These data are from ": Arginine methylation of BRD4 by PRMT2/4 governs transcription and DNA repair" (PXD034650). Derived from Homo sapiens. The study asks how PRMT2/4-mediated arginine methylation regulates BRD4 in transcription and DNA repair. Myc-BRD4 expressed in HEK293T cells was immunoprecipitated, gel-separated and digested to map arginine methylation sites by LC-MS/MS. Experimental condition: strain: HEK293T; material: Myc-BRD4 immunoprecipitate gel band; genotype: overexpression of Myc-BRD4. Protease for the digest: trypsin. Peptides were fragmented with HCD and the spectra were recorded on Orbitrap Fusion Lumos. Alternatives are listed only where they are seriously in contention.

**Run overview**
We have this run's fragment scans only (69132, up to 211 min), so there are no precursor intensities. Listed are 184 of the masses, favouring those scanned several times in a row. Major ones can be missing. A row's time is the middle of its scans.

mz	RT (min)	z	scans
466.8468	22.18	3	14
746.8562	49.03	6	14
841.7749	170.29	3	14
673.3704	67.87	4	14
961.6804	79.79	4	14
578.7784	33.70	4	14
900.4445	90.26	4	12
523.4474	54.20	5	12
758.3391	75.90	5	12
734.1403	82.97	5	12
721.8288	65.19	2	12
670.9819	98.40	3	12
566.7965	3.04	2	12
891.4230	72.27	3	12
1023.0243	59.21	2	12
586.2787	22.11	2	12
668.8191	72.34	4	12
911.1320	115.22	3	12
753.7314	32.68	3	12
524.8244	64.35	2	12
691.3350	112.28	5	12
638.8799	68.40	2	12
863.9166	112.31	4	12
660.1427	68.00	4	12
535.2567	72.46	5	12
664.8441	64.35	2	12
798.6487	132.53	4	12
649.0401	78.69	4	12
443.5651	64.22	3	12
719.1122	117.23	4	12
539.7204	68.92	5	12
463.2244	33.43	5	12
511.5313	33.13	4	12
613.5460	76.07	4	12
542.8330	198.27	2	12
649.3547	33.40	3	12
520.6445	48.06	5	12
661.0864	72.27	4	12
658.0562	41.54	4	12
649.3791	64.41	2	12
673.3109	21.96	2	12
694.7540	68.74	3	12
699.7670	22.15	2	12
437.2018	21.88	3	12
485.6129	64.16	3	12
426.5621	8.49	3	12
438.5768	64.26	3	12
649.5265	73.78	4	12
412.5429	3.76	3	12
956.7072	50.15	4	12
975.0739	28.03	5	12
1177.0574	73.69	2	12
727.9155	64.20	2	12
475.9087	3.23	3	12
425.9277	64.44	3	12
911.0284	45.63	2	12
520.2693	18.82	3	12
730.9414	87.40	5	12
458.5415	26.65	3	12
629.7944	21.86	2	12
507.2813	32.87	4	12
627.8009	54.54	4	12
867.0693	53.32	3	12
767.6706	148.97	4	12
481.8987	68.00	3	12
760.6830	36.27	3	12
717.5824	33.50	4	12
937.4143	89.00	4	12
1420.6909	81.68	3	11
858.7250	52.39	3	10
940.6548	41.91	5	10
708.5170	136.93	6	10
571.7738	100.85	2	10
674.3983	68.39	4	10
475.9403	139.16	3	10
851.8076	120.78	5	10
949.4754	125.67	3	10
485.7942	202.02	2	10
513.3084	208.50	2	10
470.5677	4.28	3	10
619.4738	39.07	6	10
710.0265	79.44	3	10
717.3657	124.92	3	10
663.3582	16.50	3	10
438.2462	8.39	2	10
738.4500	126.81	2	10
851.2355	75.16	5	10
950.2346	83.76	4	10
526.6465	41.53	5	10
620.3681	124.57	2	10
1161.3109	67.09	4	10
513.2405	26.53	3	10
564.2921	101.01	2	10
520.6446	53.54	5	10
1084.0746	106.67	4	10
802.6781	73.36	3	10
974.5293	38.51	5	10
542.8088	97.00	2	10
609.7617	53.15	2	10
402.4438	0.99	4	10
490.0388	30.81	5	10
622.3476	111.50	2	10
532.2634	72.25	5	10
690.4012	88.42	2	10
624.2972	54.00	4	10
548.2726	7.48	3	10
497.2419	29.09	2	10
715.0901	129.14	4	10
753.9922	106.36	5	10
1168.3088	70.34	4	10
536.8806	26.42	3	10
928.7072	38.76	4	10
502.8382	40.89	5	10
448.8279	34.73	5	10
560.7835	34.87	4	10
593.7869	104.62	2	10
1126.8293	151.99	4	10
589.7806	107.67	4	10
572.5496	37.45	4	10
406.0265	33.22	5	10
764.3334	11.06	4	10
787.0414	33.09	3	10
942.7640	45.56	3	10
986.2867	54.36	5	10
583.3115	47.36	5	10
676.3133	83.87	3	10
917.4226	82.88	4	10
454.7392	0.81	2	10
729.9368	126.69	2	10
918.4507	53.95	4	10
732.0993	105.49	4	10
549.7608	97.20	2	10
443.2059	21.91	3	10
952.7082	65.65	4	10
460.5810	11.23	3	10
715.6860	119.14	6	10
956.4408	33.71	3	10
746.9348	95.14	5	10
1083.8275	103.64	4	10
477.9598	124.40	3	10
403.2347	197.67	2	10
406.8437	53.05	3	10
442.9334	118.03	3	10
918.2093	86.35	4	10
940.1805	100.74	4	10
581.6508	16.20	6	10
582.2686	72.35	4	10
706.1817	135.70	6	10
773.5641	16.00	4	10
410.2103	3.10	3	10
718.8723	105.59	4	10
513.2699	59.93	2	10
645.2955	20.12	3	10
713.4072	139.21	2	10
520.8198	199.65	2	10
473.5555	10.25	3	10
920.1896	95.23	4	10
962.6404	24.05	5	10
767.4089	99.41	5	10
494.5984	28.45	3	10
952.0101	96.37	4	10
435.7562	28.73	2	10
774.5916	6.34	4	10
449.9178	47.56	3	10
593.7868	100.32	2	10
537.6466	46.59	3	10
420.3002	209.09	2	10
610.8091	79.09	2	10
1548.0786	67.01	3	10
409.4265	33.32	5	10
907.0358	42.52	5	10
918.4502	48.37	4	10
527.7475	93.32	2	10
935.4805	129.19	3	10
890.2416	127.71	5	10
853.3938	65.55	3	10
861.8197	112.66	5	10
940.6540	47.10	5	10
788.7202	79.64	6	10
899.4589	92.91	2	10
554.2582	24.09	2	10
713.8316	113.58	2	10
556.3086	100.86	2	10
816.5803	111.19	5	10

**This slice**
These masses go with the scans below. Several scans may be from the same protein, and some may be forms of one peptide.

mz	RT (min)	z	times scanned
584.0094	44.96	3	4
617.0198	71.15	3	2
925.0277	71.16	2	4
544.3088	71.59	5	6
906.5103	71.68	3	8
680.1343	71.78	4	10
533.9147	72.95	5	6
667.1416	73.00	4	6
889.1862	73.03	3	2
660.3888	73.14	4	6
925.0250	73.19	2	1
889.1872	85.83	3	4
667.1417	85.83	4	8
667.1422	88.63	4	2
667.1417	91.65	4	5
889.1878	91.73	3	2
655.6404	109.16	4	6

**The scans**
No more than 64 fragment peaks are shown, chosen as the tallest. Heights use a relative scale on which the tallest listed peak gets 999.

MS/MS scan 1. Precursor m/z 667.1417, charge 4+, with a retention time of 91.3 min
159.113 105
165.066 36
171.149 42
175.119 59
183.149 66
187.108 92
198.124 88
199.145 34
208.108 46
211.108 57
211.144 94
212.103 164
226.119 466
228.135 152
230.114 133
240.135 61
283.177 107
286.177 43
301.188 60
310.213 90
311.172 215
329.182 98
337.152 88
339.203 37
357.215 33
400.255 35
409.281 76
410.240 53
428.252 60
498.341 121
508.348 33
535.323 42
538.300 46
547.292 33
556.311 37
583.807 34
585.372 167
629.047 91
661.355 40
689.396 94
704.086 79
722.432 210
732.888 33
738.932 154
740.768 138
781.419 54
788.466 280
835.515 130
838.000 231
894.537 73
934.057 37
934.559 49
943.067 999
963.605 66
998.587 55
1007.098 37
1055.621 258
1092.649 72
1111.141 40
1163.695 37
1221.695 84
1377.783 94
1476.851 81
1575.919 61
Peaks accounted for: 175.119 -> y1 | 498.341 -> y4 | 585.372 -> y5 | 722.432 -> y6 | 835.515 -> y7 | 963.605 -> y8 | 1092.649 -> y9 | 1221.695 -> y10 | 1377.783 -> y11 | 689.396 -> y11^2 | 1476.851 -> y12 | 738.932 -> y12^2 | 1575.919 -> y13 | 788.466 -> y13^2 | 838.000 -> y14^2 | 894.537 -> y15^2 | 943.067 -> y16^2 | 629.047 -> y16^3 | 1007.098 -> y17^2 | 1055.621 -> y18^2 | 704.086 -> y18^3 | 230.114 -> b3 | 329.182 -> b4 | 428.252 -> b5 | 556.311 -> b6 | 781.419 -> b8 | 934.057 -> y16-18^2 | 934.559 -> y16-17^2 | 998.587 -> y17-17^2 | 1111.141 -> y19-17^2 | 212.103 -> b3-18 | 311.172 -> b4-18 | 410.240 -> b5-18 | 538.300 -> b6-18 | 301.188 -> a4 | 400.255 -> a5 | 159.113 -> int SV-28 | 171.149 -> int VV-28 | 183.149 -> int PL-28 | 187.108 -> int SV | 198.124 -> int QP-28 | 199.145 -> int VV | 211.144 -> int PL | 226.119 -> int QP | 228.135 -> int VQ | 286.177 -> int SVV | 310.213 -> int PLV | 339.203 -> int QPL | 357.215 -> int ASVV | 409.281 -> int PLVV | 508.348 -> int PLVVV | 535.323 -> int PQPLV
Putative IDs:
#1 AASVVQPQPLVVVK(fo)EEKIHSPIIR	90%

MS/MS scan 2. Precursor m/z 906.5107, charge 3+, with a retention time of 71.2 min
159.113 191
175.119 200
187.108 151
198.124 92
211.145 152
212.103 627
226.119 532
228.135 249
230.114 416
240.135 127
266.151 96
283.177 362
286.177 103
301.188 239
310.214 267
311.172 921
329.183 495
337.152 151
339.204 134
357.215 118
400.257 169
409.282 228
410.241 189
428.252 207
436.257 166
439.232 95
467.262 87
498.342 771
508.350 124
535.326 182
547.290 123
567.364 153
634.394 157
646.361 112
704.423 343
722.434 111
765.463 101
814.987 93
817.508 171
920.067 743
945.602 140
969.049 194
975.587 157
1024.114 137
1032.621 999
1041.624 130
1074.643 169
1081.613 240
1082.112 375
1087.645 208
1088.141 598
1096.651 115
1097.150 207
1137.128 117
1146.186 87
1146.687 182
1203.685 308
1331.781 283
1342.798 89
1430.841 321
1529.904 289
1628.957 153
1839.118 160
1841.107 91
Against scan 1, this peptide measures about 51.97 Da heavier. Recurring here: that scan's b3, b4, b5, y1 and y4. Moved by the same mass, divided by the ion's charge: that scan's y16^2 to 969.049, y18^2 to 1081.613.
Peaks accounted for: 175.119 -> y1 | 498.342 -> y4 | 969.049 -> y16^2 | 1081.613 -> y18^2 | 230.114 -> b3 | 329.183 -> b4 | 428.252 -> b5 | 567.364 -> y5-98 | 704.423 -> y6-98 | 817.508 -> y7-98 | 945.602 -> y8-98 | 1074.643 -> y9-98 | 1203.685 -> y10-98 | 1331.781 -> y11-98 | 1430.841 -> y12-98 | 1529.904 -> y13-98 | 765.463 -> y13-98^2 | 1839.118 -> y16-98 | 920.067 -> y16-98^2 | 1032.621 -> y18-98^2 | 1096.651 -> y19-98^2 | 1137.128 -> y19-17^2 | 1146.186 -> y20-98^2 | 212.103 -> b3-18 | 311.172 -> b4-18 | 410.241 -> b5-18 | 301.188 -> a4 | 400.257 -> a5 | 159.113 -> int SV-28 | 187.108 -> int SV | 198.124 -> int QP-28 | 211.145 -> int PL | 226.119 -> int QP | 228.135 -> int VQ | 286.177 -> int SVV | 310.214 -> int PLV | 339.204 -> int QPL | 357.215 -> int VKE | 409.282 -> int PLVV | 436.257 -> int PQPL | 508.350 -> int PLVVV | 535.326 -> int PQPLV | 634.394 -> int PQPLVV | 1082.112 -> y18^2 13C | 1097.150 -> y19-98^2 13C | 1146.687 -> y20-98^2 13C
Putative IDs:
#1 AASVVQPQPLVVVKEEKIHS(ph)PIIR	98%

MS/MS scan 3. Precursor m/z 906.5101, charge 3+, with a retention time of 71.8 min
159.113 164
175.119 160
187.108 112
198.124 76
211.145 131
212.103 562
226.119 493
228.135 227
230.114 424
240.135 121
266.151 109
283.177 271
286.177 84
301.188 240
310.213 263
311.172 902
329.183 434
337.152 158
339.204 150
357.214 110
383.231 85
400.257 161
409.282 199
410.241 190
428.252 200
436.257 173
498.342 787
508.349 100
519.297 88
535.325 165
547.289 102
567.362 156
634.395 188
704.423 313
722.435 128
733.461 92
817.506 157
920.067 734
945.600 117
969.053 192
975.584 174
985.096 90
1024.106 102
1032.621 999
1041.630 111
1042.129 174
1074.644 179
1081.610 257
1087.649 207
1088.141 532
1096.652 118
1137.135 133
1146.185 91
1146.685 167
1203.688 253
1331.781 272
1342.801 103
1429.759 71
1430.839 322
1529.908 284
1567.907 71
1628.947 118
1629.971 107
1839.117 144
The same precursor as scan 2. The peaks in common include scan 2's b3, b4, b5, y1, y4, y16^2 and y18^2.
Peaks accounted for: 175.119 -> y1 | 498.342 -> y4 | 1429.759 -> y11 | 969.053 -> y16^2 | 1081.610 -> y18^2 | 230.114 -> b3 | 329.183 -> b4 | 428.252 -> b5 | 567.362 -> y5-98 | 704.423 -> y6-98 | 817.506 -> y7-98 | 945.600 -> y8-98 | 1074.644 -> y9-98 | 1203.688 -> y10-98 | 1331.781 -> y11-98 | 1430.839 -> y12-98 | 1529.908 -> y13-98 | 1839.117 -> y16-98 | 920.067 -> y16-98^2 | 1032.621 -> y18-98^2 | 1096.652 -> y19-98^2 | 1137.135 -> y19-17^2 | 1146.185 -> y20-98^2 | 212.103 -> b3-18 | 311.172 -> b4-18 | 410.241 -> b5-18 | 301.188 -> a4 | 400.257 -> a5 | 159.113 -> int SV-28 | 187.108 -> int SV | 198.124 -> int QP-28 | 211.145 -> int PL | 226.119 -> int QP | 228.135 -> int VQ | 286.177 -> int SVV | 310.213 -> int PLV | 339.204 -> int QPL | 357.214 -> int VKE | 409.282 -> int PLVV | 436.257 -> int PQPL | 508.349 -> int PLVVV | 535.325 -> int PQPLV | 634.395 -> int PQPLVV | 1146.685 -> y20-98^2 13C
Putative IDs:
#1 AASVVQPQPLVVVKEEKIHS(ph)PIIR	98%

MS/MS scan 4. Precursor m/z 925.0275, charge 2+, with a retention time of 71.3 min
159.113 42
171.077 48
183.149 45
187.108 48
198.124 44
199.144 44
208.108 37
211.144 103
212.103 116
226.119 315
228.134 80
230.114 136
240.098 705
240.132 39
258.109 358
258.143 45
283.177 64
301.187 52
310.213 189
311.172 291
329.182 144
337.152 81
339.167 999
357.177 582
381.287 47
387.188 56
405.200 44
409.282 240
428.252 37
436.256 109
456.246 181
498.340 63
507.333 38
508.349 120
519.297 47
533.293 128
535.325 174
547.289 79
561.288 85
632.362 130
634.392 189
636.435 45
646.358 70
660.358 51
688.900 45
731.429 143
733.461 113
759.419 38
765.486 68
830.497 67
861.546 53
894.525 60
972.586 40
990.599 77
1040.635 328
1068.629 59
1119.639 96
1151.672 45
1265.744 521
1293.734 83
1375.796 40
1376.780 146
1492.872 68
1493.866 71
Peaks accounted for: 405.200 -> y3 | 533.293 -> y4 | 632.362 -> y5 | 731.429 -> y6 | 830.497 -> y7 | 1040.635 -> y9 | 1265.744 -> y11 | 1492.872 -> y13 | 171.077 -> b2 | 258.109 -> b3 | 357.177 -> b4 | 456.246 -> b5 | 258.143 -> y2-18 | 387.188 -> y3-18 | 1151.672 -> y10-17 | 1375.796 -> y12-18 | 1376.780 -> y12-17 | 688.900 -> y12-17^2 | 240.098 -> b3-18 | 339.167 -> b4-18 | 230.114 -> a3 | 329.182 -> a4 | 428.252 -> a5 | 159.113 -> int SV-28 | 183.149 -> int PL-28 | 187.108 -> int SV | 198.124 -> int QP-28 | 199.144 -> int VV | 211.144 -> int PL | 226.119 -> int QP | 228.134 -> int VQ | 310.213 -> int PLV | 409.282 -> int PLVV | 436.256 -> int PQPL | 508.349 -> int PLVVV | 535.325 -> int PQPLV | 634.392 -> int PQPLVV | 1493.866 -> y13 13C
Putative IDs:
#1 (fo)-AASVVQPQPLVVVKEEK	85%

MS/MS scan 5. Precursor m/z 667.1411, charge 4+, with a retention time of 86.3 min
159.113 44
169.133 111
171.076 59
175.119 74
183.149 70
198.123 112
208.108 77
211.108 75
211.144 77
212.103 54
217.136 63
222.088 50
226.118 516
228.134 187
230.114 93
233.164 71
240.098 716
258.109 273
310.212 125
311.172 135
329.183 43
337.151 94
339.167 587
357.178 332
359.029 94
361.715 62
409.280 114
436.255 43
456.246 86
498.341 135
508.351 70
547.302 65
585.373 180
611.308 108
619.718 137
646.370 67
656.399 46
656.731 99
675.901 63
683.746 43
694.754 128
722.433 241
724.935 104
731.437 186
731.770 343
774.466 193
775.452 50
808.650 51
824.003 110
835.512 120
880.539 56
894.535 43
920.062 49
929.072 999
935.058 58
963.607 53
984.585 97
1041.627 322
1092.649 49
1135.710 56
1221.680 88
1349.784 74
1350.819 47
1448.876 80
The same precursor as scan 1, but 5 min earlier. A modification may sit on another residue here, which would move the fragments between the two sites. Shared peaks include that scan's y1, y4, y5, y6, y7, y8, y9 and y10.
Peaks accounted for: 175.119 -> y1 | 498.341 -> y4 | 585.373 -> y5 | 722.433 -> y6 | 361.715 -> y6^2 | 835.512 -> y7 | 963.607 -> y8 | 1092.649 -> y9 | 1221.680 -> y10 | 1349.784 -> y11 | 1448.876 -> y12 | 724.935 -> y12^2 | 774.466 -> y13^2 | 824.003 -> y14^2 | 880.539 -> y15^2 | 929.072 -> y16^2 | 619.718 -> y16^3 | 1041.627 -> y18^2 | 694.754 -> y18^3 | 171.076 -> b2 | 258.109 -> b3 | 357.178 -> b4 | 456.246 -> b5 | 920.062 -> y16-18^2 | 984.585 -> y17-17^2 | 240.098 -> b3-18 | 339.167 -> b4-18 | 230.114 -> a3 | 329.183 -> a4 | 183.149 -> int PL-28 | 198.123 -> int QP-28 | 211.144 -> int PL | 226.118 -> int QP | 228.134 -> int VQ | 310.212 -> int PLV | 409.280 -> int PLVV | 436.255 -> int PQPL | 508.351 -> int PLVVV
Putative IDs:
#1 (fo)-AASVVQPQPLVVVKEEKIHSPIIR	85%

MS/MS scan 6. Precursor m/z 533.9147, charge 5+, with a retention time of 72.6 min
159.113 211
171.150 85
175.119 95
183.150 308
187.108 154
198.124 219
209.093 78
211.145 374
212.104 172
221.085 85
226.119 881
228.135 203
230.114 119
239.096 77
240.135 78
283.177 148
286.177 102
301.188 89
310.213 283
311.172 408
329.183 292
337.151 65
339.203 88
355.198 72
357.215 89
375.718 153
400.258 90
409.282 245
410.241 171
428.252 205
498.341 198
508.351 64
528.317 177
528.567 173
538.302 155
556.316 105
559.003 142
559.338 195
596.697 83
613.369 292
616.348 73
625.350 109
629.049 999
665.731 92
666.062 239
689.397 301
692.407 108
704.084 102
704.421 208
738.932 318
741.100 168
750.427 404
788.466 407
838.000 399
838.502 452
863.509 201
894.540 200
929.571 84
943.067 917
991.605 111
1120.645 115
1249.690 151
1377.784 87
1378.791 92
Same neutral mass as scan 1, at another charge, but 19 min earlier. A modification may sit on another residue here, which would move the fragments between the two sites. The peaks in common include scan 1's y11^2, y12^2, y13^2, y14^2, y15^2, y16^2, y16^3 and y18^3.
Peaks accounted for: 175.119 -> y1 | 498.341 -> y4 | 613.369 -> y5 | 750.427 -> y6 | 375.718 -> y6^2 | 863.509 -> y7 | 991.605 -> y8 | 1120.645 -> y9 | 1249.690 -> y10 | 625.350 -> y10^2 | 1377.784 -> y11 | 689.397 -> y11^2 | 738.932 -> y12^2 | 788.466 -> y13^2 | 838.000 -> y14^2 | 559.003 -> y14^3 | 894.540 -> y15^2 | 596.697 -> y15^3 | 943.067 -> y16^2 | 629.049 -> y16^3 | 704.084 -> y18^3 | 230.114 -> b3 | 329.183 -> b4 | 428.252 -> b5 | 556.316 -> b6 | 616.348 -> y10-18^2 | 212.104 -> b3-18 | 311.172 -> b4-18 | 410.241 -> b5-18 | 538.302 -> b6-18 | 301.188 -> a4 | 400.258 -> a5 | 528.317 -> a6 | 159.113 -> int SV-28 | 183.150 -> int PL-28 | 187.108 -> int SV | 198.124 -> int QP-28 | 211.145 -> int PL | 226.119 -> int QP | 228.135 -> int VQ | 286.177 -> int SVV | 310.213 -> int PLV | 339.203 -> int QPL | 357.215 -> int VKE | 409.282 -> int PLVV | 508.351 -> int PLVVV | 559.338 -> y14^3 13C | 704.421 -> y18^3 13C | 838.502 -> y14^2 13C | 1378.791 -> y11 13C
Putative IDs:
#1 AASVVQPQPLVVVKEEKIHS(fo)PIIR	90%

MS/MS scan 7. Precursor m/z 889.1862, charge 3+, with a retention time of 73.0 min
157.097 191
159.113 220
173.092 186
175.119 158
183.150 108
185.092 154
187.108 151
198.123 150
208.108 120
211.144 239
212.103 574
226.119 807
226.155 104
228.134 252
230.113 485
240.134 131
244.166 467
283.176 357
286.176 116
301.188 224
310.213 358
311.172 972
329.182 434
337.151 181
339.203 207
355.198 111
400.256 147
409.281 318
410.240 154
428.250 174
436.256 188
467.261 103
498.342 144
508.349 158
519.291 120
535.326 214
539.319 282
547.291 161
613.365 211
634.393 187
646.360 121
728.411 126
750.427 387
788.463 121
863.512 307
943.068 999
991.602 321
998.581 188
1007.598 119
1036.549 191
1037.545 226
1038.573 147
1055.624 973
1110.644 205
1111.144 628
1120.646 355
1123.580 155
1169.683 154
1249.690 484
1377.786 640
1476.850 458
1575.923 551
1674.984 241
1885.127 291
Same neutral mass as scan 6, in a different charge state and at about the same time. Recurring here: that scan's y6, y7, y8, y9, y10, y11, y13^2 and y16^2.
Peaks accounted for: 175.119 -> y1 | 498.342 -> y4 | 613.365 -> y5 | 750.427 -> y6 | 863.512 -> y7 | 991.602 -> y8 | 1120.646 -> y9 | 1249.690 -> y10 | 1377.786 -> y11 | 1476.850 -> y12 | 1575.923 -> y13 | 788.463 -> y13^2 | 1674.984 -> y14 | 1885.127 -> y16 | 943.068 -> y16^2 | 1055.624 -> y18^2 | 230.113 -> b3 | 329.182 -> b4 | 428.250 -> b5 | 998.581 -> y17-17^2 | 1110.644 -> y19-18^2 | 1111.144 -> y19-17^2 | 212.103 -> b3-18 | 311.172 -> b4-18 | 410.240 -> b5-18 | 301.188 -> a4 | 400.256 -> a5 | 159.113 -> int SV-28 | 183.150 -> int PL-28 | 187.108 -> int SV | 198.123 -> int QP-28 | 211.144 -> int PL | 226.119 -> int QP | 228.134 -> int VQ | 286.176 -> int SVV | 310.213 -> int PLV | 339.203 -> int QPL | 409.281 -> int PLVV | 436.256 -> int PQPL | 508.349 -> int PLVVV | 535.326 -> int PQPLV | 634.393 -> int PQPLVV
Putative IDs:
#1 AASVVQPQPLVVVKEEKIHS(fo)PIIR	90%

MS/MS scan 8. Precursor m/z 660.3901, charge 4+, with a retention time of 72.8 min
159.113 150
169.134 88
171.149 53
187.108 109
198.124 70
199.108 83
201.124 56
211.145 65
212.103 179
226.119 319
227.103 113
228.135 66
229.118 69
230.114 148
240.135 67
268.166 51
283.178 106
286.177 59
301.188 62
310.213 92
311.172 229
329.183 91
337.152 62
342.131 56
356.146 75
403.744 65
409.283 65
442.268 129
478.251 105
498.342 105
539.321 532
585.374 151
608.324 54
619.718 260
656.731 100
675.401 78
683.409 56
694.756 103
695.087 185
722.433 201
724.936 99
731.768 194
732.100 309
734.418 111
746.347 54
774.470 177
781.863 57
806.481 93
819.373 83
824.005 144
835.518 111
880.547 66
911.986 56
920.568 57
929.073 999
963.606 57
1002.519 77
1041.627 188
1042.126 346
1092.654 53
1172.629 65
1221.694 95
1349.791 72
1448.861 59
Peaks accounted for: 498.342 -> y4 | 585.374 -> y5 | 722.433 -> y6 | 835.518 -> y7 | 963.606 -> y8 | 1092.654 -> y9 | 1221.694 -> y10 | 1349.791 -> y11 | 675.401 -> y11^2 | 1448.861 -> y12 | 724.936 -> y12^2 | 774.470 -> y13^2 | 824.005 -> y14^2 | 880.547 -> y15^2 | 929.073 -> y16^2 | 619.718 -> y16^3 | 1041.627 -> y18^2 | 694.756 -> y18^3 | 230.114 -> b3 | 329.183 -> b4 | 920.568 -> y16-17^2 | 212.103 -> b3-18 | 311.172 -> b4-18 | 301.188 -> a4 | 159.113 -> int SV-28 | 187.108 -> int SV | 198.124 -> int PQ-28 | 199.108 -> int Q(deam)P-28 | 201.124 -> int VQ(deam)-28 | 211.145 -> int PL | 226.119 -> int PQ | 227.103 -> int Q(deam)P | 229.118 -> int VQ(deam) | 268.166 -> int SVV-18 | 286.177 -> int SVV | 310.213 -> int PLV | 409.283 -> int PLVV | 695.087 -> y18^3 13C | 1042.126 -> y18^2 13C
Putative IDs:
#1 AASVVQ(deam)PQPLVVVKEEKIHSPIIR	45%
#2 AASVVQPQPLVVVKEEKIHSPIIR with an M+1 precursor	25%
#3 AASVVQPQ(deam)PLVVVKEEKIHSPIIR	25%

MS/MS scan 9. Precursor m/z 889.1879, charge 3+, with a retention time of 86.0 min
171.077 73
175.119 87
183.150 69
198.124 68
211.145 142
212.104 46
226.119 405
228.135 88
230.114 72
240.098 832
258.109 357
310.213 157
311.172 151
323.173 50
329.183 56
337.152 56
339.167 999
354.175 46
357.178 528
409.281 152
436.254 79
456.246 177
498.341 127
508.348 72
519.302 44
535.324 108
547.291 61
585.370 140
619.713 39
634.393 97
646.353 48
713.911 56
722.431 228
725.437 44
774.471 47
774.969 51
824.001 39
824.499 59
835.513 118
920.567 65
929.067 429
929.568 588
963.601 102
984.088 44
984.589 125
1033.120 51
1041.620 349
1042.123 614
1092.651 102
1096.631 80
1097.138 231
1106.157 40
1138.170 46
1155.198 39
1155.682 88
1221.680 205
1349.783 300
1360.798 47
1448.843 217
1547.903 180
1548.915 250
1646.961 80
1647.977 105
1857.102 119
The same neutral mass as scan 1, at another charge, but 5 min earlier. A modification may sit on another residue here, which would move the fragments between the two sites. Recurring here: scan 1's y1, y4, y5, y6, y7, y8, y9 and y10.
Peaks accounted for: 175.119 -> y1 | 498.341 -> y4 | 585.370 -> y5 | 722.431 -> y6 | 835.513 -> y7 | 963.601 -> y8 | 1092.651 -> y9 | 1221.680 -> y10 | 1349.783 -> y11 | 1448.843 -> y12 | 1547.903 -> y13 | 774.471 -> y13^2 | 824.001 -> y14^2 | 1857.102 -> y16 | 929.067 -> y16^2 | 1041.620 -> y18^2 | 1155.198 -> y20^2 | 171.077 -> b2 | 258.109 -> b3 | 357.178 -> b4 | 456.246 -> b5 | 920.567 -> y16-17^2 | 984.088 -> y17-18^2 | 984.589 -> y17-17^2 | 1033.120 -> y18-17^2 | 1096.631 -> y19-18^2 | 1097.138 -> y19-17^2 | 240.098 -> b3-18 | 339.167 -> b4-18 | 713.911 -> b14-18^2 | 230.114 -> a3 | 329.183 -> a4 | 183.150 -> int PL-28 | 198.124 -> int QP-28 | 211.145 -> int PL | 226.119 -> int QP | 228.135 -> int VQ | 310.213 -> int PLV | 323.173 -> int PQP | 354.175 -> int QPQ | 409.281 -> int PLVV | 436.254 -> int PQPL | 508.348 -> int PLVVV | 535.324 -> int PQPLV | 634.393 -> int PQPLVV | 774.969 -> y13^2 13C | 824.499 -> y14^2 13C | 929.568 -> y16^2 13C | 1042.123 -> y18^2 13C | 1548.915 -> y13 13C
Putative IDs:
#1 (fo)-AASVVQPQPLVVVKEEKIHSPIIR	90%

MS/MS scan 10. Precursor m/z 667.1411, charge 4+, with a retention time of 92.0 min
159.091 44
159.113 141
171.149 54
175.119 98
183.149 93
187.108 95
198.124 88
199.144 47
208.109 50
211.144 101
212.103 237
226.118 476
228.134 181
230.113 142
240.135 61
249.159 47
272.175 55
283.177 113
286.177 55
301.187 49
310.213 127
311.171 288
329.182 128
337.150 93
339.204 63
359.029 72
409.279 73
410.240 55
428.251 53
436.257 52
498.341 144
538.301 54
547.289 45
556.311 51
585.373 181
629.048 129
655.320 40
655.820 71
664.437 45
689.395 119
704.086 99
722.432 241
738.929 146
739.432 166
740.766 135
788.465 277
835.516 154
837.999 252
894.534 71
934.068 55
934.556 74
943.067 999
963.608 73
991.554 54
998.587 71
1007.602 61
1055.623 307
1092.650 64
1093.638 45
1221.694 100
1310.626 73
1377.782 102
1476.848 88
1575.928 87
Same precursor as scan 5, but 6 min later. A modification may sit on another residue here, which would move the fragments between the two sites. Recurring here: that scan's y1, y4, y5, y6, y7, y8, y9 and y10.
Peaks accounted for: 175.119 -> y1 | 498.341 -> y4 | 585.373 -> y5 | 722.432 -> y6 | 835.516 -> y7 | 963.608 -> y8 | 1092.650 -> y9 | 1221.694 -> y10 | 1377.782 -> y11 | 689.395 -> y11^2 | 1476.848 -> y12 | 738.929 -> y12^2 | 1575.928 -> y13 | 788.465 -> y13^2 | 837.999 -> y14^2 | 894.534 -> y15^2 | 943.067 -> y16^2 | 629.048 -> y16^3 | 1055.623 -> y18^2 | 704.086 -> y18^3 | 230.113 -> b3 | 329.182 -> b4 | 428.251 -> b5 | 556.311 -> b6 | 991.554 -> b10 | 934.068 -> y16-18^2 | 934.556 -> y16-17^2 | 998.587 -> y17-17^2 | 212.103 -> b3-18 | 311.171 -> b4-18 | 410.240 -> b5-18 | 538.301 -> b6-18 | 301.187 -> a4 | 159.113 -> int SV-28 | 171.149 -> int VV-28 | 183.149 -> int PL-28 | 187.108 -> int SV | 198.124 -> int QP-28 | 199.144 -> int VV | 211.144 -> int PL | 226.118 -> int QP | 228.134 -> int VQ | 286.177 -> int SVV | 310.213 -> int PLV | 339.204 -> int QPL | 409.279 -> int PLVV | 436.257 -> int PQPL | 664.437 -> int PLVVVK(fo) | 739.432 -> y12^2 13C
Putative IDs:
#1 AASVVQPQPLVVVK(fo)EEKIHSPIIR	90%

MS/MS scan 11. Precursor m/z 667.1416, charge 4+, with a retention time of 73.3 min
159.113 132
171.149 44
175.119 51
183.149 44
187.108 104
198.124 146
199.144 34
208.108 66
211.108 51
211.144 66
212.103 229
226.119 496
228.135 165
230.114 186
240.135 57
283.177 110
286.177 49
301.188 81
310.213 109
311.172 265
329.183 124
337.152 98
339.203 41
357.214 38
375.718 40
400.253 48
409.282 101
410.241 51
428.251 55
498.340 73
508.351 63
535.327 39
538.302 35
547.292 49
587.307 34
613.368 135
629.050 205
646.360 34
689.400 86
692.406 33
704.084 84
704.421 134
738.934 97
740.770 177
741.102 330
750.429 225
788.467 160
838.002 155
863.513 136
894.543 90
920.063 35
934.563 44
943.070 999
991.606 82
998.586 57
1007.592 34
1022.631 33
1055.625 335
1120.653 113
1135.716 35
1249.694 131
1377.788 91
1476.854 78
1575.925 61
Same neutral mass as scan 6, in a different charge state. Recurring here: that scan's y11^2, y12^2, y13^2, y14^2, y15^2, y16^2, y16^3 and y18^3.
Peaks accounted for: 175.119 -> y1 | 498.340 -> y4 | 613.368 -> y5 | 750.429 -> y6 | 375.718 -> y6^2 | 863.513 -> y7 | 991.606 -> y8 | 1120.653 -> y9 | 1249.694 -> y10 | 1377.788 -> y11 | 689.400 -> y11^2 | 1476.854 -> y12 | 738.934 -> y12^2 | 1575.925 -> y13 | 788.467 -> y13^2 | 838.002 -> y14^2 | 894.543 -> y15^2 | 943.070 -> y16^2 | 629.050 -> y16^3 | 1055.625 -> y18^2 | 704.084 -> y18^3 | 230.114 -> b3 | 329.183 -> b4 | 428.251 -> b5 | 934.563 -> y16-17^2 | 998.586 -> y17-17^2 | 212.103 -> b3-18 | 311.172 -> b4-18 | 410.241 -> b5-18 | 538.302 -> b6-18 | 301.188 -> a4 | 159.113 -> int SV-28 | 171.149 -> int VV-28 | 183.149 -> int PL-28 | 187.108 -> int SV | 198.124 -> int QP-28 | 199.144 -> int VV | 211.144 -> int PL | 226.119 -> int QP | 228.135 -> int VQ | 286.177 -> int SVV | 310.213 -> int PLV | 339.203 -> int QPL | 357.214 -> int VKE | 409.282 -> int PLVV | 508.351 -> int PLVVV | 535.327 -> int PQPLV | 704.421 -> y18^3 13C
Putative IDs:
#1 AASVVQPQPLVVVKEEKIHS(fo)PIIR	90%

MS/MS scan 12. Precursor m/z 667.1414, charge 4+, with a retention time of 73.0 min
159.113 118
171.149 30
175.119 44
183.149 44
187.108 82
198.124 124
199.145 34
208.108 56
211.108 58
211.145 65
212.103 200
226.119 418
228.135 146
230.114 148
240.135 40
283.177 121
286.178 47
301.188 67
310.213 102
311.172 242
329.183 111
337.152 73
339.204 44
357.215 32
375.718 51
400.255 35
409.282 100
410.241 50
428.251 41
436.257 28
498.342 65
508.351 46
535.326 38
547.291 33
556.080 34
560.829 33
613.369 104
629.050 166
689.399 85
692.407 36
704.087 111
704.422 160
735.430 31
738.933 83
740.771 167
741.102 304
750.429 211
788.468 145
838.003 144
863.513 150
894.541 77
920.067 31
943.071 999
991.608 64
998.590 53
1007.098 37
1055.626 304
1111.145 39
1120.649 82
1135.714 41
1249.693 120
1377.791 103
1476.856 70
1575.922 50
The same neutral mass as scan 7, in a different charge state and at about the same time. The peaks in common include scan 7's y9, y10, y11, y12, y13, y13^2, y16^2 and y18^2.
Peaks accounted for: 175.119 -> y1 | 498.342 -> y4 | 613.369 -> y5 | 750.429 -> y6 | 375.718 -> y6^2 | 863.513 -> y7 | 991.608 -> y8 | 1120.649 -> y9 | 560.829 -> y9^2 | 1249.693 -> y10 | 1377.791 -> y11 | 689.399 -> y11^2 | 1476.856 -> y12 | 738.933 -> y12^2 | 1575.922 -> y13 | 788.468 -> y13^2 | 838.003 -> y14^2 | 894.541 -> y15^2 | 943.071 -> y16^2 | 629.050 -> y16^3 | 1007.098 -> y17^2 | 1055.626 -> y18^2 | 704.087 -> y18^3 | 230.114 -> b3 | 329.183 -> b4 | 428.251 -> b5 | 998.590 -> y17-17^2 | 1111.145 -> y19-17^2 | 212.103 -> b3-18 | 311.172 -> b4-18 | 410.241 -> b5-18 | 301.188 -> a4 | 400.255 -> a5 | 159.113 -> int SV-28 | 171.149 -> int VV-28 | 183.149 -> int PL-28 | 187.108 -> int SV | 198.124 -> int QP-28 | 199.145 -> int VV | 211.145 -> int PL | 226.119 -> int QP | 228.135 -> int VQ | 286.178 -> int SVV | 310.213 -> int PLV | 339.204 -> int QPL | 357.215 -> int VKE | 409.282 -> int PLVV | 436.257 -> int PQPL | 508.351 -> int PLVVV | 535.326 -> int PQPLV | 704.422 -> y18^3 13C
Putative IDs:
#1 AASVVQPQPLVVVKEEKIHS(fo)PIIR	90%

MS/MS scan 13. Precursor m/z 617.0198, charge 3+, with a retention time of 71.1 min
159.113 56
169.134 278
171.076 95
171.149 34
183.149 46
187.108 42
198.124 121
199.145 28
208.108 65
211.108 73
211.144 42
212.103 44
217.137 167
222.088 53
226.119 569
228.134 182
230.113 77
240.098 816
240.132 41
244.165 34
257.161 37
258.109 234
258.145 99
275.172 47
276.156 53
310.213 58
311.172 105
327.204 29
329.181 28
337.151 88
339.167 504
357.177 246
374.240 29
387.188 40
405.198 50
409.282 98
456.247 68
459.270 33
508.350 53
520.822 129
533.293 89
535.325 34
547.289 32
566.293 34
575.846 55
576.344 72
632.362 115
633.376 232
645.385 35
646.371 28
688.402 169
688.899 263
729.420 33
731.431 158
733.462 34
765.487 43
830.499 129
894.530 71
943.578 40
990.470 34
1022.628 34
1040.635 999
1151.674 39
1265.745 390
Same neutral mass as scan 4, in a different charge state and at about the same time. Shared peaks include that scan's b5, y3, y4, y5, y6, y7, y9 and y11.
Peaks accounted for: 276.156 -> y2 | 405.198 -> y3 | 533.293 -> y4 | 632.362 -> y5 | 731.431 -> y6 | 830.499 -> y7 | 943.578 -> y8 | 1040.635 -> y9 | 520.822 -> y9^2 | 1265.745 -> y11 | 633.376 -> y11^2 | 171.076 -> b2 | 258.109 -> b3 | 357.177 -> b4 | 456.247 -> b5 | 258.145 -> y2-18 | 387.188 -> y3-18 | 1022.628 -> y9-18 | 1151.674 -> y10-17 | 575.846 -> y10-18^2 | 576.344 -> y10-17^2 | 688.402 -> y12-18^2 | 688.899 -> y12-17^2 | 240.098 -> b3-18 | 339.167 -> b4-18 | 566.293 -> b6-18 | 230.113 -> a3 | 329.181 -> a4 | 159.113 -> int SV-28 | 171.149 -> int VV-28 | 183.149 -> int PL-28 | 187.108 -> int SV | 198.124 -> int QP-28 | 199.145 -> int VV | 211.144 -> int PL | 226.119 -> int QP | 228.134 -> int VQ | 310.213 -> int PLV | 327.204 -> int VVQ | 409.282 -> int PLVV | 508.350 -> int PLVVV | 535.325 -> int PQPLV
Putative IDs:
#1 (fo)-AASVVQPQPLVVVKEEK	85%

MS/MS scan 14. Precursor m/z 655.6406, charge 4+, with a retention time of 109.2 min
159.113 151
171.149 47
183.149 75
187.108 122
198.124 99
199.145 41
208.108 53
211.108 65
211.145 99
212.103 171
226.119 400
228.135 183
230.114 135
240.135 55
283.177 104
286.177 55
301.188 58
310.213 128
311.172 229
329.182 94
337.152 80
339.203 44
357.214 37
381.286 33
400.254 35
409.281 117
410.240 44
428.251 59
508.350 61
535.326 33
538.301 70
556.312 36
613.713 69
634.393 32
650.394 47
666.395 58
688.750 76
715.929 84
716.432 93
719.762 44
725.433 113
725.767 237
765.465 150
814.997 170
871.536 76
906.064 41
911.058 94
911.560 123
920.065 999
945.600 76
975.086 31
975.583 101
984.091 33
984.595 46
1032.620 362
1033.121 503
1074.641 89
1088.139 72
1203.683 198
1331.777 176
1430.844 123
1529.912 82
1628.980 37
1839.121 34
Against scan 10, the neutral mass is about 46.00 Da lighter. The peaks in common include scan 10's b3, b4, b5 and b6. Shifted by that mass, divided by the ion's charge: that scan's y11 to 1331.777, y11^2 to 666.395, y12 to 1430.844, y12^2 to 715.929, y13 to 1529.912.
Peaks accounted for: 945.600 -> y8 | 1074.641 -> y9 | 1203.683 -> y10 | 1331.777 -> y11 | 666.395 -> y11^2 | 1430.844 -> y12 | 715.929 -> y12^2 | 1529.912 -> y13 | 765.465 -> y13^2 | 1628.980 -> y14 | 814.997 -> y14^2 | 871.536 -> y15^2 | 1839.121 -> y16 | 920.065 -> y16^2 | 613.713 -> y16^3 | 984.091 -> y17^2 | 1032.620 -> y18^2 | 688.750 -> y18^3 | 230.114 -> b3 | 329.182 -> b4 | 428.251 -> b5 | 556.312 -> b6 | 400.254 -> y7-18^2 | 911.058 -> y16-18^2 | 911.560 -> y16-17^2 | 975.086 -> y17-18^2 | 975.583 -> y17-17^2 | 1088.139 -> y19-17^2 | 212.103 -> b3-18 | 311.172 -> b4-18 | 410.240 -> b5-18 | 538.301 -> b6-18 | 301.188 -> a4 | 159.113 -> int SV-28 | 171.149 -> int VV-28 | 183.149 -> int PL-28 | 187.108 -> int SV | 198.124 -> int QP-28 | 199.145 -> int VV | 211.145 -> int PL | 226.119 -> int QP | 228.135 -> int VQ | 286.177 -> int SVV | 310.213 -> int PLV | 339.203 -> int QPL | 357.214 -> int VKE | 409.281 -> int PLVV | 508.350 -> int PLVVV | 535.326 -> int PQPLV | 634.393 -> int PQPLVV | 716.432 -> y12^2 13C | 984.595 -> y17^2 13C | 1033.121 -> y18^2 13C
Putative IDs:
#1 AASVVQPQPLVVVKEEKIHS(-h2o)PIIR	75%

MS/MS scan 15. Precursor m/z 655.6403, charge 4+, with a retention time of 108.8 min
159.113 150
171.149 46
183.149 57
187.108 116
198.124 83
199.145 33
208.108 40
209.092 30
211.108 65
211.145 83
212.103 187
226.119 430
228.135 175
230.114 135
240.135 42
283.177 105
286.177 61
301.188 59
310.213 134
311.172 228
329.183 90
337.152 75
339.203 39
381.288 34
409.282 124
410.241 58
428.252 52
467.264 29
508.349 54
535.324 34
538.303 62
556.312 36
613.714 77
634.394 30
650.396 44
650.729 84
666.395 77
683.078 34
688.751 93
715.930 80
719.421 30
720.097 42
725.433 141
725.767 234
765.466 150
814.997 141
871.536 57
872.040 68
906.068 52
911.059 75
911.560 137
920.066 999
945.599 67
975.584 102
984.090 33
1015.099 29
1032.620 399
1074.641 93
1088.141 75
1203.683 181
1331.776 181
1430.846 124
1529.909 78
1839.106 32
Against scan 10, the neutral mass is about 46.00 Da lighter. The peaks in common include scan 10's b3, b4, b5 and b6. Moved by the same mass, divided by the ion's charge: scan 10's y11 to 1331.776, y11^2 to 666.395, y12 to 1430.846, y12^2 to 715.930, y13 to 1529.909.
Peaks accounted for: 945.599 -> y8 | 1074.641 -> y9 | 1203.683 -> y10 | 1331.776 -> y11 | 666.395 -> y11^2 | 1430.846 -> y12 | 715.930 -> y12^2 | 1529.909 -> y13 | 765.466 -> y13^2 | 814.997 -> y14^2 | 871.536 -> y15^2 | 1839.106 -> y16 | 920.066 -> y16^2 | 613.714 -> y16^3 | 984.090 -> y17^2 | 1032.620 -> y18^2 | 688.751 -> y18^3 | 230.114 -> b3 | 329.183 -> b4 | 428.252 -> b5 | 556.312 -> b6 | 911.059 -> y16-18^2 | 911.560 -> y16-17^2 | 975.584 -> y17-17^2 | 1088.141 -> y19-17^2 | 212.103 -> b3-18 | 311.172 -> b4-18 | 410.241 -> b5-18 | 538.303 -> b6-18 | 301.188 -> a4 | 159.113 -> int SV-28 | 171.149 -> int VV-28 | 183.149 -> int PL-28 | 187.108 -> int SV | 198.124 -> int QP-28 | 199.145 -> int VV | 211.145 -> int PL | 226.119 -> int QP | 228.135 -> int VQ | 286.177 -> int SVV | 310.213 -> int PLV | 339.203 -> int QPL | 409.282 -> int PLVV | 508.349 -> int PLVVV | 535.324 -> int PQPLV | 634.394 -> int PQPLVV | 872.040 -> y15^2 13C
Putative IDs:
#1 AASVVQPQPLVVVKEEKIHS(-h2o)PIIR	75%

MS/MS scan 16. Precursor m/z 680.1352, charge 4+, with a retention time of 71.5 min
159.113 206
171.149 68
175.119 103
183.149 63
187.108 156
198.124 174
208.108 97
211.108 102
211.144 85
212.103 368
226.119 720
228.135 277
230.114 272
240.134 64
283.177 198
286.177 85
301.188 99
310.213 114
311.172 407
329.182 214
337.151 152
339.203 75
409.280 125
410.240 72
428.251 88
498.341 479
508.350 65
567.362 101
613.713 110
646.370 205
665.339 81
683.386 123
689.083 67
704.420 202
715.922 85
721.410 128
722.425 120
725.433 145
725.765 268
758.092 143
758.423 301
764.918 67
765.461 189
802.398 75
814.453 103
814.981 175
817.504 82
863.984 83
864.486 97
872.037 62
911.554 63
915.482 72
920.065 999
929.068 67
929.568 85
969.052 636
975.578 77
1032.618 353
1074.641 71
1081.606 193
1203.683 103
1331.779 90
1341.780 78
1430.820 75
Same neutral mass as scan 2, at another charge and at about the same time. Shared peaks include scan 2's b3, b4, b5, y1, y4, y16^2 and y18^2.
Peaks accounted for: 175.119 -> y1 | 498.341 -> y4 | 665.339 -> y5 | 802.398 -> y6 | 915.482 -> y7 | 764.918 -> y12^2 | 814.453 -> y13^2 | 863.984 -> y14^2 | 969.052 -> y16^2 | 646.370 -> y16^3 | 1081.606 -> y18^2 | 721.410 -> y18^3 | 230.114 -> b3 | 329.182 -> b4 | 428.251 -> b5 | 567.362 -> y5-98 | 704.420 -> y6-98 | 817.504 -> y7-98 | 1074.641 -> y9-98 | 1203.683 -> y10-98 | 1331.779 -> y11-98 | 715.922 -> y12-98^2 | 765.461 -> y13-98^2 | 920.065 -> y16-98^2 | 1032.618 -> y18-98^2 | 212.103 -> b3-18 | 311.172 -> b4-18 | 410.240 -> b5-18 | 301.188 -> a4 | 159.113 -> int SV-28 | 183.149 -> int PL-28 | 187.108 -> int SV | 198.124 -> int QP-28 | 211.144 -> int PL | 226.119 -> int QP | 228.135 -> int VQ | 286.177 -> int SVV | 310.213 -> int PLV | 339.203 -> int QPL | 409.280 -> int PLVV | 508.350 -> int PLVVV | 864.486 -> y14^2 13C
Putative IDs:
#1 AASVVQPQPLVVVKEEKIHS(ph)PIIR	99%

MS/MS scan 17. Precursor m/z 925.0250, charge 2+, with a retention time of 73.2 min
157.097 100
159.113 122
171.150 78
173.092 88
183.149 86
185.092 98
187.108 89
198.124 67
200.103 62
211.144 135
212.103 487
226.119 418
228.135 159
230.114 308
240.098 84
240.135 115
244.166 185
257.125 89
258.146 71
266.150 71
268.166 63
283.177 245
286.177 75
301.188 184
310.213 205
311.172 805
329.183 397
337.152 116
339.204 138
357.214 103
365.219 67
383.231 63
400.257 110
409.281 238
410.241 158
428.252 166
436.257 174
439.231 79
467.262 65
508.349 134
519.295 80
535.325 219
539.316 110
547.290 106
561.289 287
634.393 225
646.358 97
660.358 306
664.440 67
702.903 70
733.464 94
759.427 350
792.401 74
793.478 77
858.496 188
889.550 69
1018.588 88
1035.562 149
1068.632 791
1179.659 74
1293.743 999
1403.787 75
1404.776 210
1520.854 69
Compared with scan 10, the neutral mass is about 816.50 Da lighter. Shared peaks include scan 10's b3, b4 and b5. Moved by the same mass: that scan's y11 to 561.289 (y4 here), y12 to 660.358 (y5 here), y13 to 759.427 (y6 here).
Peaks accounted for: 561.289 -> y4 | 660.358 -> y5 | 759.427 -> y6 | 858.496 -> y7 | 1068.632 -> y9 | 1293.743 -> y11 | 230.114 -> b3 | 329.183 -> b4 | 428.252 -> b5 | 258.146 -> y2-18 | 1179.659 -> y10-17 | 1403.787 -> y12-18 | 1404.776 -> y12-17 | 212.103 -> b3-18 | 311.172 -> b4-18 | 410.241 -> b5-18 | 301.188 -> a4 | 400.257 -> a5 | 159.113 -> int SV-28 | 183.149 -> int PL-28 | 187.108 -> int SV | 198.124 -> int QP-28 | 211.144 -> int PL | 226.119 -> int QP | 228.135 -> int VQ | 268.166 -> int SVV-18 | 286.177 -> int SVV | 310.213 -> int PLV | 339.204 -> int QPL | 357.214 -> int ASVV | 409.281 -> int PLVV | 436.257 -> int PQPL | 508.349 -> int PLVVV | 535.325 -> int PQPLV | 634.393 -> int PQPLVV | 664.440 -> int PLVVVK(fo)
Putative IDs:
#1 AASVVQPQPLVVVK(fo)EEK	85%

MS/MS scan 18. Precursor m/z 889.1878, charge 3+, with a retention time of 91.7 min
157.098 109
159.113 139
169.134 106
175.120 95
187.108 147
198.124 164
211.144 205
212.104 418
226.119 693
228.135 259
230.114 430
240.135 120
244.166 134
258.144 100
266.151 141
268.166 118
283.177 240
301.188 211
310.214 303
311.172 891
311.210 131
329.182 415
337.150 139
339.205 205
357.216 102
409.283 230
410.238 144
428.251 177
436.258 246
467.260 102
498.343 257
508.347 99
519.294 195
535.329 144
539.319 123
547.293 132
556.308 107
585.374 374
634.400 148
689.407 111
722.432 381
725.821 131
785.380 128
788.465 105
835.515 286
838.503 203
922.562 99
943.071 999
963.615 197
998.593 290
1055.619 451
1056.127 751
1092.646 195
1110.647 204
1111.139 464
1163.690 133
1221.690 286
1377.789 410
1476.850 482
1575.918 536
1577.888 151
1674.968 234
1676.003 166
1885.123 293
The same precursor as scan 9, but 6 min later. A modification may sit on another residue here, which would move the fragments between the two sites. The peaks in common include that scan's y1, y4, y5, y6, y7, y8, y9 and y10.
Peaks accounted for: 175.120 -> y1 | 498.343 -> y4 | 585.374 -> y5 | 722.432 -> y6 | 835.515 -> y7 | 963.615 -> y8 | 1092.646 -> y9 | 1221.690 -> y10 | 1377.789 -> y11 | 689.407 -> y11^2 | 1476.850 -> y12 | 1575.918 -> y13 | 788.465 -> y13^2 | 1674.968 -> y14 | 1885.123 -> y16 | 943.071 -> y16^2 | 1055.619 -> y18^2 | 230.114 -> b3 | 329.182 -> b4 | 428.251 -> b5 | 556.308 -> b6 | 998.593 -> y17-17^2 | 1110.647 -> y19-18^2 | 1111.139 -> y19-17^2 | 212.104 -> b3-18 | 311.172 -> b4-18 | 410.238 -> b5-18 | 301.188 -> a4 | 159.113 -> int SV-28 | 187.108 -> int SV | 198.124 -> int QP-28 | 211.144 -> int PL | 226.119 -> int QP | 228.135 -> int VQ | 240.135 -> int EK-18 | 258.144 -> int EK | 310.214 -> int PLV | 339.205 -> int QPL | 357.216 -> int ASVV | 409.283 -> int PLVV | 436.258 -> int PQPL | 508.347 -> int PLVVV | 1056.127 -> y18^2 13C
Putative IDs:
#1 AASVVQPQPLVVVK(fo)EEKIHSPIIR	90%

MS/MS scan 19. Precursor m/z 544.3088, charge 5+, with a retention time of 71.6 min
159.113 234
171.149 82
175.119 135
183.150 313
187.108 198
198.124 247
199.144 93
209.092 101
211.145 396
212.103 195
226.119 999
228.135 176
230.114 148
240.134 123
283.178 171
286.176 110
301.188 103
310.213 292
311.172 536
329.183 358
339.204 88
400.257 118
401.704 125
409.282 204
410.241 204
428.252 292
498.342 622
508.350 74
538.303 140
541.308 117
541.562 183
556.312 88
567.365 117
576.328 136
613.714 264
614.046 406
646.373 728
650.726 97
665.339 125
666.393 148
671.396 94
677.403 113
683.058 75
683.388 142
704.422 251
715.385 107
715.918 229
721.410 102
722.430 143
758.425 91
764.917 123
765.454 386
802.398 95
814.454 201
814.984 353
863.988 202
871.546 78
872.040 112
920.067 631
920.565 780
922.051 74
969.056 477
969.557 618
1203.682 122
The same neutral mass as scan 3, at another charge and at about the same time. Recurring here: that scan's b3, b4, b5, y1, y4 and y16^2.
Peaks accounted for: 175.119 -> y1 | 498.342 -> y4 | 665.339 -> y5 | 802.398 -> y6 | 401.704 -> y6^2 | 715.385 -> y11^2 | 764.917 -> y12^2 | 814.454 -> y13^2 | 863.988 -> y14^2 | 576.328 -> y14^3 | 969.056 -> y16^2 | 646.373 -> y16^3 | 721.410 -> y18^3 | 230.114 -> b3 | 329.183 -> b4 | 428.252 -> b5 | 556.312 -> b6 | 567.365 -> y5-98 | 704.422 -> y6-98 | 1203.682 -> y10-98 | 666.393 -> y11-98^2 | 871.546 -> y15-98^2 | 920.067 -> y16-98^2 | 212.103 -> b3-18 | 311.172 -> b4-18 | 410.241 -> b5-18 | 538.303 -> b6-18 | 301.188 -> a4 | 400.257 -> a5 | 159.113 -> int SV-28 | 171.149 -> int VV-28 | 183.150 -> int PL-28 | 187.108 -> int SV | 198.124 -> int QP-28 | 199.144 -> int VV | 211.145 -> int PL | 226.119 -> int QP | 228.135 -> int VQ | 286.176 -> int SVV | 310.213 -> int PLV | 339.204 -> int QPL | 409.282 -> int PLVV | 508.350 -> int PLVVV | 872.040 -> y15-98^2 13C | 920.565 -> y16-98^2 13C | 969.557 -> y16^2 13C
Putative IDs:
#1 AASVVQPQPLVVVKEEKIHS(ph)PIIR	99%

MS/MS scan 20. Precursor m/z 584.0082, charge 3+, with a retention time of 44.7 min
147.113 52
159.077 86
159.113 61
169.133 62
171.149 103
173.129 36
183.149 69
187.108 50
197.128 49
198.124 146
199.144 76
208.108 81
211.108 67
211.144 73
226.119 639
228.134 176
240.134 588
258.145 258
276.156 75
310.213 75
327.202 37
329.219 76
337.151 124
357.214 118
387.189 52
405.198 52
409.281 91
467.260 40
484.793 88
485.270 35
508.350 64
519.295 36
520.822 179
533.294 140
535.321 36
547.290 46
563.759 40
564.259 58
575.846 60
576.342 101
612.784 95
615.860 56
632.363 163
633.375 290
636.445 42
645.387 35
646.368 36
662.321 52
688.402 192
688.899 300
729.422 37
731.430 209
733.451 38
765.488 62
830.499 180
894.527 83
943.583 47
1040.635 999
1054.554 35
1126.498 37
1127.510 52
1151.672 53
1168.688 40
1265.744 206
Relative to scan 13, the neutral mass is about 99.03 Da lighter. Recurring here: that scan's y5, y6, y7, y8, y9, y9^2, y11 and y11^2. Moved by the same mass: scan 13's b3 to 159.077 (b2 here), b4 to 258.145 (b3 here), b5 to 357.214 (b4 here).
Peaks accounted for: 147.113 -> y1 | 276.156 -> y2 | 405.198 -> y3 | 533.294 -> y4 | 632.363 -> y5 | 731.430 -> y6 | 830.499 -> y7 | 943.583 -> y8 | 1040.635 -> y9 | 520.822 -> y9^2 | 1168.688 -> y10 | 1265.744 -> y11 | 633.375 -> y11^2 | 159.077 -> b2 | 258.145 -> b3 | 357.214 -> b4 | 485.270 -> b5 | 387.189 -> y3-18 | 1151.672 -> y10-17 | 575.846 -> y10-18^2 | 576.342 -> y10-17^2 | 688.402 -> y12-18^2 | 688.899 -> y12-17^2 | 240.134 -> b3-18 | 467.260 -> b5-18 | 729.422 -> b14-17^2 | 329.219 -> a4 | 159.113 -> int SV-28 | 171.149 -> int VV-28 | 183.149 -> int PL-28 | 187.108 -> int SV | 198.124 -> int QP-28 | 199.144 -> int VV | 211.144 -> int PL | 226.119 -> int QP | 228.134 -> int VQ | 310.213 -> int PLV | 327.202 -> int VVQ | 409.281 -> int PLVV | 508.350 -> int PLVVV | 535.321 -> int PQPLV | 636.445 -> int PLVVVK
Putative IDs:
#1 ASVVQPQPLVVVKEEK	99%

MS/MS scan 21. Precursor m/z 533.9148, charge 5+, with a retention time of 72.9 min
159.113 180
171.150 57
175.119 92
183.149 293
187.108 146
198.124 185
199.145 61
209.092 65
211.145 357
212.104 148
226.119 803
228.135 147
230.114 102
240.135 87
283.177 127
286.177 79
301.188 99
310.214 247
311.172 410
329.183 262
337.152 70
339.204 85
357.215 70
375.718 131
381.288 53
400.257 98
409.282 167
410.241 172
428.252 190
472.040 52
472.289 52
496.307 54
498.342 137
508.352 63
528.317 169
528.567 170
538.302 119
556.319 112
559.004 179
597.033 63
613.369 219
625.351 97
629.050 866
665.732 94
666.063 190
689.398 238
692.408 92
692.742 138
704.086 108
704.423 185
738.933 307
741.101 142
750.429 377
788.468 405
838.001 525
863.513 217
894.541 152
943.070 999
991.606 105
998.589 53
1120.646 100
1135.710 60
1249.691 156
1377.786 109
The same neutral mass as scan 1, at another charge, but 18 min earlier. A modification may sit on another residue here, which would move the fragments between the two sites. Recurring here: that scan's y11^2, y12^2, y13^2, y14^2, y15^2, y16^2, y16^3 and y18^3.
Peaks accounted for: 175.119 -> y1 | 498.342 -> y4 | 613.369 -> y5 | 750.429 -> y6 | 375.718 -> y6^2 | 863.513 -> y7 | 991.606 -> y8 | 496.307 -> y8^2 | 1120.646 -> y9 | 1249.691 -> y10 | 625.351 -> y10^2 | 1377.786 -> y11 | 689.398 -> y11^2 | 738.933 -> y12^2 | 788.468 -> y13^2 | 838.001 -> y14^2 | 559.004 -> y14^3 | 894.541 -> y15^2 | 943.070 -> y16^2 | 629.050 -> y16^3 | 704.086 -> y18^3 | 230.114 -> b3 | 329.183 -> b4 | 428.252 -> b5 | 998.589 -> y17-17^2 | 212.104 -> b3-18 | 311.172 -> b4-18 | 410.241 -> b5-18 | 538.302 -> b6-18 | 301.188 -> a4 | 400.257 -> a5 | 159.113 -> int SV-28 | 171.150 -> int VV-28 | 183.149 -> int PL-28 | 187.108 -> int SV | 198.124 -> int QP-28 | 199.145 -> int VV | 211.145 -> int PL | 226.119 -> int QP | 228.135 -> int VQ | 286.177 -> int SVV | 310.214 -> int PLV | 339.204 -> int QPL | 357.215 -> int VKE | 409.282 -> int PLVV | 508.352 -> int PLVVV | 704.423 -> y18^3 13C
Putative IDs:
#1 AASVVQPQPLVVVKEEKIHS(fo)PIIR	90%

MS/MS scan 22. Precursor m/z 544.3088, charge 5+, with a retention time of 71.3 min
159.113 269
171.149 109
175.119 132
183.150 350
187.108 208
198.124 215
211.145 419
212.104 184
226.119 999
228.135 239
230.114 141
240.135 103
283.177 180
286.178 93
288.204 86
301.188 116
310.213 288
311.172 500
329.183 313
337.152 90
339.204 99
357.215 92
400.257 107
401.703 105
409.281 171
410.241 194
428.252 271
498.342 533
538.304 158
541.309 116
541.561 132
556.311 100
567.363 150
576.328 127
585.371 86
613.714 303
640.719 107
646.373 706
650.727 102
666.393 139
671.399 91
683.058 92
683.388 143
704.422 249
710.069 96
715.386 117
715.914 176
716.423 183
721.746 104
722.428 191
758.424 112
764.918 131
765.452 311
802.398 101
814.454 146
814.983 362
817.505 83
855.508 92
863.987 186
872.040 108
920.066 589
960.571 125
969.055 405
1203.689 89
The same precursor as scan 19 and at about the same time. The peaks in common include that scan's y6^2, y11^2, y12^2, y13^2, y14^2, y14^3, y16^2 and y16^3.
Peaks accounted for: 175.119 -> y1 | 288.204 -> y2 | 498.342 -> y4 | 802.398 -> y6 | 401.703 -> y6^2 | 715.386 -> y11^2 | 764.918 -> y12^2 | 814.454 -> y13^2 | 863.987 -> y14^2 | 576.328 -> y14^3 | 969.055 -> y16^2 | 646.373 -> y16^3 | 230.114 -> b3 | 329.183 -> b4 | 428.252 -> b5 | 556.311 -> b6 | 567.363 -> y5-98 | 704.422 -> y6-98 | 817.505 -> y7-98 | 1203.689 -> y10-98 | 666.393 -> y11-98^2 | 920.066 -> y16-98^2 | 212.104 -> b3-18 | 311.172 -> b4-18 | 410.241 -> b5-18 | 538.304 -> b6-18 | 301.188 -> a4 | 400.257 -> a5 | 159.113 -> int SV-28 | 183.150 -> int PL-28 | 187.108 -> int SV | 198.124 -> int QP-28 | 211.145 -> int PL | 226.119 -> int QP | 228.135 -> int VQ | 286.178 -> int SVV | 310.213 -> int PLV | 339.204 -> int QPL | 357.215 -> int VKE | 409.281 -> int PLVV
Putative IDs:
#1 AASVVQPQPLVVVKEEKIHS(ph)PIIR	95%

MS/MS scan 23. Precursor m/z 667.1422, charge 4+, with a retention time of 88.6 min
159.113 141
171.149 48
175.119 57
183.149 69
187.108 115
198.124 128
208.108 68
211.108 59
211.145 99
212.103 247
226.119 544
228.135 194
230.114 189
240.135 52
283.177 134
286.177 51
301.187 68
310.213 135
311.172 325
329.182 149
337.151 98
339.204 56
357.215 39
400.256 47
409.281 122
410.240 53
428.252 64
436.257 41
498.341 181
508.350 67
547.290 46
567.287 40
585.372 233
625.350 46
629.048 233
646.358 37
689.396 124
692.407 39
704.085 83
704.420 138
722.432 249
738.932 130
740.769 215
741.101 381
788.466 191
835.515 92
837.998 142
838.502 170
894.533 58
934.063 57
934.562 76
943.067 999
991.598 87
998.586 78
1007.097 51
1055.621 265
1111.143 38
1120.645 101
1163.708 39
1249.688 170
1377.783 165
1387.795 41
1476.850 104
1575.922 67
The same neutral mass as scan 18, in a different charge state, but 3 min earlier. A modification may sit on another residue here, which would move the fragments between the two sites. Recurring here: scan 18's y7, y11, y11^2, y12, y13, y13^2, y16^2 and y18^2.
Peaks accounted for: 175.119 -> y1 | 498.341 -> y4 | 585.372 -> y5 | 722.432 -> y6 | 835.515 -> y7 | 991.598 -> y8 | 1120.645 -> y9 | 1249.688 -> y10 | 625.350 -> y10^2 | 1377.783 -> y11 | 689.396 -> y11^2 | 1476.850 -> y12 | 738.932 -> y12^2 | 1575.922 -> y13 | 788.466 -> y13^2 | 837.998 -> y14^2 | 894.533 -> y15^2 | 943.067 -> y16^2 | 629.048 -> y16^3 | 1007.097 -> y17^2 | 1055.621 -> y18^2 | 704.085 -> y18^3 | 230.114 -> b3 | 329.182 -> b4 | 428.252 -> b5 | 704.420 -> y6-18 | 934.063 -> y16-18^2 | 934.562 -> y16-17^2 | 998.586 -> y17-17^2 | 1111.143 -> y19-17^2 | 212.103 -> b3-18 | 311.172 -> b4-18 | 410.240 -> b5-18 | 301.187 -> a4 | 400.256 -> a5 | 159.113 -> int SV-28 | 183.149 -> int PL-28 | 187.108 -> int SV | 198.124 -> int QP-28 | 211.145 -> int PL | 226.119 -> int QP | 228.135 -> int VQ | 286.177 -> int SVV | 310.213 -> int PLV | 339.204 -> int QPL | 357.215 -> int VKE | 409.281 -> int PLVV | 436.257 -> int PQPL | 508.350 -> int PLVVV | 838.502 -> y14^2 13C
Putative IDs:
#1 AASVVQPQPLVVVKEEK(fo)IHSPIIR	90%

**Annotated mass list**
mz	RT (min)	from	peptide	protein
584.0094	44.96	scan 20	ASVVQPQPLVVVKEEK	BRD4
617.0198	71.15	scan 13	(fo)-AASVVQPQPLVVVKEEK	BRD4
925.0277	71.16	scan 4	(fo)-AASVVQPQPLVVVKEEK	BRD4
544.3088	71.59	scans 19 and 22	AASVVQPQPLVVVKEEKIHS(ph)PIIR	BRD4
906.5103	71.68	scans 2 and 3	AASVVQPQPLVVVKEEKIHS(ph)PIIR	BRD4
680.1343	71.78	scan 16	AASVVQPQPLVVVKEEKIHS(ph)PIIR	BRD4
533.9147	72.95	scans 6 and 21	AASVVQPQPLVVVKEEKIHS(fo)PIIR	BRD4
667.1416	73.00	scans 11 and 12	AASVVQPQPLVVVKEEKIHS(fo)PIIR	BRD4
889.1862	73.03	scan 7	AASVVQPQPLVVVKEEKIHS(fo)PIIR	BRD4
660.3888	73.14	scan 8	AASVVQ(deam)PQPLVVVKEEKIHSPIIR (modification uncertain)	BRD4
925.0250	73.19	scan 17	AASVVQPQPLVVVK(fo)EEK	BRD4
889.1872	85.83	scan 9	(fo)-AASVVQPQPLVVVKEEKIHSPIIR	BRD4
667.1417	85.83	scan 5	(fo)-AASVVQPQPLVVVKEEKIHSPIIR	BRD4
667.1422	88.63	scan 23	AASVVQPQPLVVVKEEK(fo)IHSPIIR	BRD4
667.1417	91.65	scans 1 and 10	AASVVQPQPLVVVK(fo)EEKIHSPIIR	BRD4
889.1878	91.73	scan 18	AASVVQPQPLVVVK(fo)EEKIHSPIIR	BRD4
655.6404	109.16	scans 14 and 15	AASVVQPQPLVVVKEEKIHS(-h2o)PIIR (uncertain)	BRD4, if the peptide is right

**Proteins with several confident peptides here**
- Scans 1, 2, 3, 4, 5, 6, 7, 8, 9, 10, 11, 12, 13, 16, 17, 18, 19, 20, 21, 22 and 23: 3 peptides of Bromodomain-containing protein 4 (BRD4, O60885). These scans cover residues 1098-1121 of its 1362 residues. Scans 14 and 15 may belong here too.